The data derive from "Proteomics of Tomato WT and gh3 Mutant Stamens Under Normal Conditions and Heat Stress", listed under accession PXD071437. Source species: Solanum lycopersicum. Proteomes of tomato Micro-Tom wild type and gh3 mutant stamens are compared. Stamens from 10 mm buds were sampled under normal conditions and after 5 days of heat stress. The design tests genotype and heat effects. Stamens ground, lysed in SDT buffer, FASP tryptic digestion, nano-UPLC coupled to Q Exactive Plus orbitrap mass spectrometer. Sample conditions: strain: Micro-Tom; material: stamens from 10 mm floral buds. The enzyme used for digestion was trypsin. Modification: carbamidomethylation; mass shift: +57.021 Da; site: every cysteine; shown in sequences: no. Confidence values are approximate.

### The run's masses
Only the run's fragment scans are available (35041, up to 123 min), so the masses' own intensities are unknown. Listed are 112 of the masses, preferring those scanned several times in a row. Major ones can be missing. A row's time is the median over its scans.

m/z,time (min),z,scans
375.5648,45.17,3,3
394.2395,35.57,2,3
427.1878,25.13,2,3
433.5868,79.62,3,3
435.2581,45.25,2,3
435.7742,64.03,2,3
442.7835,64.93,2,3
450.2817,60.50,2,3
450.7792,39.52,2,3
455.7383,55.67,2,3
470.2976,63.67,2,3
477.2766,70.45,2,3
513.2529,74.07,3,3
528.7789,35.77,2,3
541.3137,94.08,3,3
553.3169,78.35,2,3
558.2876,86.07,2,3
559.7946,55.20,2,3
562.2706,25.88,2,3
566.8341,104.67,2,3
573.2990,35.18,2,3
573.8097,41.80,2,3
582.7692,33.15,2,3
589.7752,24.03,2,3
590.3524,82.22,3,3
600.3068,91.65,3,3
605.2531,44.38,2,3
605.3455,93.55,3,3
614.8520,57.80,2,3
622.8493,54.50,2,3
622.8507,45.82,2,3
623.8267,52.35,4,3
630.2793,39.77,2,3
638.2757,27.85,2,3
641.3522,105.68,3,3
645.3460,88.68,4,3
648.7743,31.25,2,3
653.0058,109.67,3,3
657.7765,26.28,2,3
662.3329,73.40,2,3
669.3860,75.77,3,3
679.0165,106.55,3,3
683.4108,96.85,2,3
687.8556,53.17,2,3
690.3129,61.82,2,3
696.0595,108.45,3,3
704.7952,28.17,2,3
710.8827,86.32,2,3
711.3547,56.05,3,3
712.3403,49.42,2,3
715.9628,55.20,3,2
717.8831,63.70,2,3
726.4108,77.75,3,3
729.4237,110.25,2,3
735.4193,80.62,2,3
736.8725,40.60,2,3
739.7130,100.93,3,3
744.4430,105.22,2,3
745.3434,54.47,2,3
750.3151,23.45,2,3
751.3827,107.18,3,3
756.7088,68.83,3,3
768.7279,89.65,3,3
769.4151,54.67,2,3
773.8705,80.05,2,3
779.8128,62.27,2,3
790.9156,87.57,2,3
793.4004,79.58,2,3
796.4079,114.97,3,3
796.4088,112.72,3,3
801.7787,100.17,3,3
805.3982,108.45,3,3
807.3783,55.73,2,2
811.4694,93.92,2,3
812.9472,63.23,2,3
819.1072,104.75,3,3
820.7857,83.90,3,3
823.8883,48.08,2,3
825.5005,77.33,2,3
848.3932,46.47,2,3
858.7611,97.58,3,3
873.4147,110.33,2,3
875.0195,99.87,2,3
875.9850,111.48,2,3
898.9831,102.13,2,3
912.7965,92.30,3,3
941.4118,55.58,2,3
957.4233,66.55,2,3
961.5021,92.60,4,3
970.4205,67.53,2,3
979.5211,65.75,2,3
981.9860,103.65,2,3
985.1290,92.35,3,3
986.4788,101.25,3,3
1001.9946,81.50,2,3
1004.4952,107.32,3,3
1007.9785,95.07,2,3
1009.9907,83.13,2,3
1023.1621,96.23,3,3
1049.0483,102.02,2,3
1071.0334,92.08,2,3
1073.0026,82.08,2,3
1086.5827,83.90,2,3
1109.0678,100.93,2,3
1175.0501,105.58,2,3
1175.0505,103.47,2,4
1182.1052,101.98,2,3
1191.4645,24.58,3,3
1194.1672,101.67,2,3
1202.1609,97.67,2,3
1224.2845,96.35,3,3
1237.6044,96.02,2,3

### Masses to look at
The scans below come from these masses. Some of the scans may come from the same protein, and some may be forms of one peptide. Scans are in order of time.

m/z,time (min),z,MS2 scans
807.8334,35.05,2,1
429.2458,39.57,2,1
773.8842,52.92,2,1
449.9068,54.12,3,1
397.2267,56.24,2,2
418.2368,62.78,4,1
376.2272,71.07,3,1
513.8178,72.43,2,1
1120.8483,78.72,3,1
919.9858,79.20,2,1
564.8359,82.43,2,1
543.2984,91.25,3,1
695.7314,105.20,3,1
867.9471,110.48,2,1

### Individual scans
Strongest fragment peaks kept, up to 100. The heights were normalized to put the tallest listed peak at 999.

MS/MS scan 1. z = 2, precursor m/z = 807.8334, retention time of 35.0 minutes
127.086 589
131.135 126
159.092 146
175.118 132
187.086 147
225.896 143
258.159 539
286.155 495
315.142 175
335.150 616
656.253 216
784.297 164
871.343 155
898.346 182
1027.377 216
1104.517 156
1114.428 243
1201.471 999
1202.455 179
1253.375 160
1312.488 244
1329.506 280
Match: VWQSSENGNYDCR
Confidence in the match: 99%
Other contenders: n/a
Protein: Pre-mRNA-processing factor 19 (LOC101263464, A0A3Q7I8V0)
Assigned peaks: imm W = 159.09 | y1 = 175.12 | a2 = 258.16 | b2 = 286.16 | WQ internal = 315.14 | y2 = 335.15 | y11-H2O++ = 656.25 | y6 = 784.30 | b8-NH3 = 871.34 | y7 = 898.35 | y8 = 1027.38 | y9 = 1114.43 | y10 = 1201.47 | y11-NH3 = 1312.49 | y11 = 1329.51

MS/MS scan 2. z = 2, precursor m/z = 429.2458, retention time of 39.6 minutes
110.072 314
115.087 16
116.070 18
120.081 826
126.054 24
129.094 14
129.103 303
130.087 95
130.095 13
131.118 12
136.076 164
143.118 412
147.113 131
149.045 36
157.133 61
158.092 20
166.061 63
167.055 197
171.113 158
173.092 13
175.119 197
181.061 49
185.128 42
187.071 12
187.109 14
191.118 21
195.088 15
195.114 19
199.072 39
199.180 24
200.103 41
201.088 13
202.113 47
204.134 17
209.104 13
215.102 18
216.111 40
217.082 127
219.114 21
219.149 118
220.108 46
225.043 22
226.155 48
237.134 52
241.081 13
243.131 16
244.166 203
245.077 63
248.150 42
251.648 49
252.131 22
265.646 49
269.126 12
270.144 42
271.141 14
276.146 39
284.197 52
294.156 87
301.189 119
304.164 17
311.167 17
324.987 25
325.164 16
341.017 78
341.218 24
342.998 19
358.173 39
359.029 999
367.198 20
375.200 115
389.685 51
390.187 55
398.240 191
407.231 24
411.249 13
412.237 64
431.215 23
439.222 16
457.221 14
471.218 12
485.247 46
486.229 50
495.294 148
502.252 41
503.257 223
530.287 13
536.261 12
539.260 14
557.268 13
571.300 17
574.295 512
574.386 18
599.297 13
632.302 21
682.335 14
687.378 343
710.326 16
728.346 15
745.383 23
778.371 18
Match: GLLAQAER
Confidence in the match: 99%
Other contenders: n/a
Protein: Pre-mRNA-processing factor 19 (LOC101263464, A0A3Q7I8V0)
Assigned peaks: a2 = 143.12 | y1-NH3 = 158.09 | b2 = 171.11 | y1 = 175.12 | y4++ = 252.13 | AQA internal = 271.14 | b3 = 284.20 | y2 = 304.16 | y3-NH3 = 358.17 | y3 = 375.20 | y4-H2O = 485.25 | y4-NH3 = 486.23 | y4 = 503.26 | y5-NH3 = 557.27 | y5 = 574.30 | y6 = 687.38

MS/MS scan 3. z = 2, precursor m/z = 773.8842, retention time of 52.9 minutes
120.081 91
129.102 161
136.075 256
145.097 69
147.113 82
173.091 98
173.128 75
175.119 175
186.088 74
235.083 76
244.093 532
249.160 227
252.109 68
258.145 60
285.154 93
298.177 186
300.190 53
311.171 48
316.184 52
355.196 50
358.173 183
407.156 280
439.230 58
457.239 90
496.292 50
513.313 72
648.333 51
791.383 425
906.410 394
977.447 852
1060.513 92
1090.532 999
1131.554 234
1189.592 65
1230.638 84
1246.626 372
Match: TAQGVIADGCNALTR
Confidence in the match: 99%
Other contenders: n/a
Protein: SAC domain-containing protein (A0A3Q7F671)
Assigned peaks: a2 = 145.10 | b2 = 173.09 | y1 = 175.12 | QG internal = 186.09 | ADG internal = 244.09 | QGV internal = 285.15 | b4 = 358.17 | b5-H2O = 439.23 | b5 = 457.24 | y7 = 791.38 | y8 = 906.41 | y9 = 977.45 | y10 = 1090.53 | y11 = 1189.59 | y12 = 1246.63

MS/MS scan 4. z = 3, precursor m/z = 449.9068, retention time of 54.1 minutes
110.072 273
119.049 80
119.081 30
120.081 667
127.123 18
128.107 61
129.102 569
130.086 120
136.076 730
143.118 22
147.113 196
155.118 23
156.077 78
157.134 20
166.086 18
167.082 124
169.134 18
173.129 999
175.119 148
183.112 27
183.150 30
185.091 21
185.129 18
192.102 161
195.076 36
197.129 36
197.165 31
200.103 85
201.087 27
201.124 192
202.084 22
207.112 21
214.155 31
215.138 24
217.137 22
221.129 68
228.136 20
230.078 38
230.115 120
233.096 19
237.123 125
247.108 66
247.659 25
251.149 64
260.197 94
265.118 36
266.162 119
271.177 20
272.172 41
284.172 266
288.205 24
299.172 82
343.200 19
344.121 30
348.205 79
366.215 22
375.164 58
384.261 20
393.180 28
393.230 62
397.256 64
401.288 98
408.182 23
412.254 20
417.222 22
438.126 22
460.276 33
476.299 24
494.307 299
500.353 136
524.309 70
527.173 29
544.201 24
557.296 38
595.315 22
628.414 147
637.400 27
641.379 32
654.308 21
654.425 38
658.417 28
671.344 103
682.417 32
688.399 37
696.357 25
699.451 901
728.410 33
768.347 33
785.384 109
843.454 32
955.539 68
Match: YTQLNSFPLHK
Confidence in the match: 99%
Other contenders: n/a
Protein: Pre-mRNA-processing factor 19 (LOC101263464, A0A3Q7I8V0)
Assigned peaks: imm H = 110.07 | imm F = 120.08 | y1-H2O = 129.10 | y1-NH3 = 130.09 | imm Y = 136.08 | y1 = 147.11 | a2 = 237.12 | b2-H2O = 247.11 | y4++ = 247.66 | b2 = 265.12 | y2-H2O = 266.16 | y2 = 284.17 | TQL internal = 343.20 | PLH internal = 348.21 | b3-H2O = 375.16 | b3 = 393.18 | y3 = 397.26 | y4-H2O = 476.30 | y4 = 494.31 | y5 = 641.38 | y6 = 728.41 | y8 = 955.54
Likely also present: TVAQVILR, 2+, precursor 450.29. Ions: y1 = 175.12 | b2 = 201.12 | y2 = 288.21 | y3 = 401.29 | y4 = 500.35 | y5 = 628.41 | y6 = 699.45

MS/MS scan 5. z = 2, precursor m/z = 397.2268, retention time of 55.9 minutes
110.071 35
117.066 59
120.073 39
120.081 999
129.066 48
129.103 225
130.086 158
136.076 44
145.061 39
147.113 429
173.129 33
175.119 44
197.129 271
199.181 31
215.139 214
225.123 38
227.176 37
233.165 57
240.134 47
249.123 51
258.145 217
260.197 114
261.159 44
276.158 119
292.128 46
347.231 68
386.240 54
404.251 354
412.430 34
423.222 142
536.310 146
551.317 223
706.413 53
Match: SGLLFEK
Confidence in the match: 95%
Other contenders: n/a
Protein: Pre-mRNA-processing factor 19 (LOC101263464, A0A3Q7I8V0)
Assigned peaks: a2 = 117.07 | imm F = 120.08 | y1-H2O = 129.10 | y1-NH3 = 130.09 | b2 = 145.06 | y1 = 147.11 | LL-CO internal = 199.18 | LL internal = 227.18 | LF-CO internal = 233.17 | b3-H2O = 240.13 | b3 = 258.15 | LF internal = 261.16 | y2 = 276.16 | y3 = 423.22 | y4 = 536.31 | y6 = 706.41

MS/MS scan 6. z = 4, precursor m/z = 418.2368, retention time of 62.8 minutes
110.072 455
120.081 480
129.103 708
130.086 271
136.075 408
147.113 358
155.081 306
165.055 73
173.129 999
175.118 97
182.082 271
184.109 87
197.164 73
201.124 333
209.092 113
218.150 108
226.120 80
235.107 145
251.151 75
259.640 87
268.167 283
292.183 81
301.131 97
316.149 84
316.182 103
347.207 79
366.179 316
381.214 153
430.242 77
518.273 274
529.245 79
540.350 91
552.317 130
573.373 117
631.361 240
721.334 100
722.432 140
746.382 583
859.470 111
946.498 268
Match: TNKPGILSLDIHYAK
Confidence in the match: 99%
Other contenders: n/a
Protein: Pre-mRNA-processing factor 19 (LOC101263464, A0A3Q7I8V0)
Assigned peaks: imm H = 110.07 | y1-H2O = 129.10 | y1-NH3 = 130.09 | imm Y = 136.08 | y1 = 147.11 | PG internal = 155.08 | y2-NH3 = 201.12 | y2 = 218.15 | YA internal = 235.11 | IH internal = 251.15 | y4++ = 259.64 | PGI internal = 268.17 | HY internal = 301.13 | SLD internal = 316.15 | y5++ = 316.18 | DIH internal = 366.18 | y3 = 381.21 | y7++ = 430.24 | y4 = 518.27 | DIHY internal = 529.25 | y5 = 631.36 | y6 = 746.38 | y7 = 859.47 | y8 = 946.50

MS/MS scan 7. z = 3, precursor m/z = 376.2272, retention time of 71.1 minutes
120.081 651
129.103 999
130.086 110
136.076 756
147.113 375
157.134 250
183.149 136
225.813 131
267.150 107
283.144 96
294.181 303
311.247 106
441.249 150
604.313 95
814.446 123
Match: ALKPIYFFK
Confidence in the match: 98%
Other contenders: n/a
Protein: Transmembrane protein (A0A3Q7FS20)
Assigned peaks: imm F = 120.08 | y1-H2O = 129.10 | y1-NH3 = 130.09 | imm Y = 136.08 | y1 = 147.11 | a2 = 157.13 | y2 = 294.18 | y3 = 441.25 | y4 = 604.31 | y6 = 814.45

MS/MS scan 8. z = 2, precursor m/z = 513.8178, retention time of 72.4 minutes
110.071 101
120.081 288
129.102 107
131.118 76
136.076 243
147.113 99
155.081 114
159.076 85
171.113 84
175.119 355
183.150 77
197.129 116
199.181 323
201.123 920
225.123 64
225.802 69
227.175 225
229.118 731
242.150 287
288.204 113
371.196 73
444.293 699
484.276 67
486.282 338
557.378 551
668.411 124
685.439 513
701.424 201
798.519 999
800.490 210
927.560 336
Match: VELQLGVLR
Confidence in the match: 99%
Other contenders: n/a
Protein: SAC domain-containing protein (A0A3Q7F671)
Assigned peaks: LG internal = 171.11 | y1 = 175.12 | a2 = 201.12 | b2 = 229.12 | LQ internal = 242.15 | y2 = 288.20 | ELQ internal = 371.20 | y4 = 444.29 | ELQL internal = 484.28 | y5 = 557.38 | y6-NH3 = 668.41 | y6 = 685.44 | y7 = 798.52 | y8 = 927.56

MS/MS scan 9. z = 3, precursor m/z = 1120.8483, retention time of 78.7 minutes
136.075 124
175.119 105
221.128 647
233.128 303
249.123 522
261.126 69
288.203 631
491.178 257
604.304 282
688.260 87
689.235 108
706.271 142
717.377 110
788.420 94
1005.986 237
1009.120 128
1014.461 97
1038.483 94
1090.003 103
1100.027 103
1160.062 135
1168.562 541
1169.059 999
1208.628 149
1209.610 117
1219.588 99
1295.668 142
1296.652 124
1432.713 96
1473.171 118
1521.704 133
Match: TFAPYDDNTPTQSVEFDHSGSYLALGGSDIR
Confidence in the match: 90%
Other contenders: n/a
Protein: Pre-mRNA-processing factor 19 (LOC101263464, A0A3Q7I8V0)
Assigned peaks: imm Y = 136.08 | y1 = 175.12 | a2 = 221.13 | PY-CO internal = 233.13 | b2 = 249.12 | PY internal = 261.13 | y2 = 288.20 | PYDD internal = 491.18 | y6 = 604.30 | PYDDNT internal = 706.27 | y8 = 788.42 | y28+++ = 1014.46 | y22++ = 1168.56 | y22++ M+1 = 1169.06 | y12 = 1208.63 | y13 = 1295.67 | y14 = 1432.71

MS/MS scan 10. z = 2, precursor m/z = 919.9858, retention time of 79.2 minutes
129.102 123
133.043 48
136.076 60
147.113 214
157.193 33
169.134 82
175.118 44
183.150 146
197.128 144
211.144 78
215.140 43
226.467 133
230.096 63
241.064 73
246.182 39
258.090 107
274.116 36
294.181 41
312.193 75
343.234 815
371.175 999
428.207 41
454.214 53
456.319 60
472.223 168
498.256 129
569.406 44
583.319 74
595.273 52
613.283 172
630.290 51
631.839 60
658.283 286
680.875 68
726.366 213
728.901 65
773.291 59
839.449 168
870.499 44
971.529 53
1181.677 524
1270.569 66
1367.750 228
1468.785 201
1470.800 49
Match: CPITGEPLTADDIIPVK
Confidence in the match: 99%
Other contenders: n/a
Protein: Pre-mRNA-processing factor 19 (LOC101263464, A0A3Q7I8V0)
Assigned peaks: y1-H2O = 129.10 | a1 = 133.04 | y1 = 147.11 | PV-CO internal = 169.13 | PI-CO internal = 183.15 | PV internal = 197.13 | PI internal = 211.14 | IT internal = 215.14 | a2 = 230.10 | y2 = 246.18 | b2 = 258.09 | PIT-H2O internal = 294.18 | PIT internal = 312.19 | y3 = 343.23 | b3 = 371.18 | b4-H2O = 454.21 | y4 = 456.32 | b4 = 472.22 | PITGE internal = 498.26 | y5 = 569.41 | PLTADD internal = 613.28 | a6 = 630.29 | b6 = 658.28 | y8 = 870.50 | y9 = 971.53 | y11 = 1181.68 | b12 = 1270.57 | y13 = 1367.75 | y14 = 1468.79

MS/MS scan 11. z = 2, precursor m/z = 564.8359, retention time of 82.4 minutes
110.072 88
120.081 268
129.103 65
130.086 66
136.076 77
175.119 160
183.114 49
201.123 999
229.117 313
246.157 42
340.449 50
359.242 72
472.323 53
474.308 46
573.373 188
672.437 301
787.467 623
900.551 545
Match: DIIDVTLIAR
Confidence in the match: 99%
Other contenders: n/a
Protein: SAC domain-containing protein (A0A3Q7F671)
Assigned peaks: y1 = 175.12 | a2 = 201.12 | b2 = 229.12 | y2 = 246.16 | y3 = 359.24 | y4 = 472.32 | y5 = 573.37 | y6 = 672.44 | y7 = 787.47 | y8 = 900.55

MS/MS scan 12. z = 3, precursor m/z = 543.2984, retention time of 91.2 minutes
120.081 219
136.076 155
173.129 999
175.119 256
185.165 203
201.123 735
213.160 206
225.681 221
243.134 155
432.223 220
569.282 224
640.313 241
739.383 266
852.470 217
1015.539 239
Match: SLAVIEYLVAHGAER
Confidence in the match: 99%
Other contenders: n/a
Protein: ENTH domain-containing protein (LOC101268015, A0A3Q7HNB2)
Assigned peaks: imm Y = 136.08 | a2 = 173.13 | y1 = 175.12 | VI-CO internal = 185.17 | b2 = 201.12 | VI internal = 213.16 | IE internal = 243.13 | y4 = 432.22 | y5 = 569.28 | y6 = 640.31 | y7 = 739.38 | y8 = 852.47 | y9 = 1015.54

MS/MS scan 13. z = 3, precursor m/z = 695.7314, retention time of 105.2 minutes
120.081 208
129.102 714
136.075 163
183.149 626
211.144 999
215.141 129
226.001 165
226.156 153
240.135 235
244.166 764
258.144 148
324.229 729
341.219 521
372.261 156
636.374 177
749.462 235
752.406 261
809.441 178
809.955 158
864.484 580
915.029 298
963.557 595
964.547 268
Match: GSIPLLWNQIVDLTYKPK
Confidence in the match: 90%
Other contenders: n/a
Protein: SAC domain-containing protein (A0A3Q7F671)
Assigned peaks: y1-H2O = 129.10 | imm Y = 136.08 | y2-H2O = 226.16 | b3-H2O = 240.14 | y2 = 244.17 | b3 = 258.14 | IPL internal = 324.23 | QIV internal = 341.22 | y3 = 372.26 | y5 = 636.37 | y6 = 749.46 | PLLWNQ internal = 752.41 | y13++ = 809.44 | y7 = 864.48 | y8 = 963.56

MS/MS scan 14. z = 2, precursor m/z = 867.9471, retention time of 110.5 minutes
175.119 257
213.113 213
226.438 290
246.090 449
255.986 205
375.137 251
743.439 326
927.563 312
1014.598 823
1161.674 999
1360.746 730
Match: NMEAQFSALLNVIER
Confidence in the match: 99%
Other contenders: n/a
Protein: SAC domain-containing protein (A0A3Q7F671)
Assigned peaks: y1 = 175.12 | b2 = 246.09 | b3 = 375.14 | y6 = 743.44 | y8 = 927.56 | y9 = 1014.60 | y10 = 1161.67 | y12 = 1360.75

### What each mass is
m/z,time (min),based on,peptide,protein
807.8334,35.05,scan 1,VWQSSENGNYDCR,Pre-mRNA-processing factor 19 (A0A3Q7I8V0)
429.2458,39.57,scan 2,GLLAQAER,Pre-mRNA-processing factor 19 (A0A3Q7I8V0)
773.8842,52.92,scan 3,TAQGVIADGCNALTR,SAC domain-containing protein (A0A3Q7F671)
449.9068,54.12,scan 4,YTQLNSFPLHK,Pre-mRNA-processing factor 19 (A0A3Q7I8V0)
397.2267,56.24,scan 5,SGLLFEK,Pre-mRNA-processing factor 19 (A0A3Q7I8V0)
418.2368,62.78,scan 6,TNKPGILSLDIHYAK,Pre-mRNA-processing factor 19 (A0A3Q7I8V0)
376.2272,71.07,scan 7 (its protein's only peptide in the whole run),ALKPIYFFK,Transmembrane protein (A0A3Q7FS20) (rests on one peptide)
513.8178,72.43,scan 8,VELQLGVLR,SAC domain-containing protein (A0A3Q7F671)
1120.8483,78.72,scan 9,TFAPYDDNTPTQSVEFDHSGSYLALGGSDIR,Pre-mRNA-processing factor 19 (A0A3Q7I8V0)
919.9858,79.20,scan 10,CPITGEPLTADDIIPVK,Pre-mRNA-processing factor 19 (A0A3Q7I8V0)
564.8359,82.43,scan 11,DIIDVTLIAR,SAC domain-containing protein (A0A3Q7F671)
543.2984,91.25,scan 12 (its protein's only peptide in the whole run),SLAVIEYLVAHGAER,ENTH domain-containing protein (A0A3Q7HNB2) (rests on one peptide)
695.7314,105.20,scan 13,GSIPLLWNQIVDLTYKPK,SAC domain-containing protein (A0A3Q7F671)
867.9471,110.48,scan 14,NMEAQFSALLNVIER,SAC domain-containing protein (A0A3Q7F671)

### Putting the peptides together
- Scans 1, 2, 4, 5, 6, 9 and 10: 7 peptides of Pre-mRNA-processing factor 19 (LOC101263464, A0A3Q7I8V0). These scans cover residues 19-25, 38-54, 127-134, 209-234, 290-302 and 431-461 of its 521 residues.
- Scans 3, 8, 11, 13 and 14: 5 peptides of SAC domain-containing protein (A0A3Q7F671). These scans cover residues 121-135, 211-220, 265-282, 379-387 and 467-481 of its 567 residues.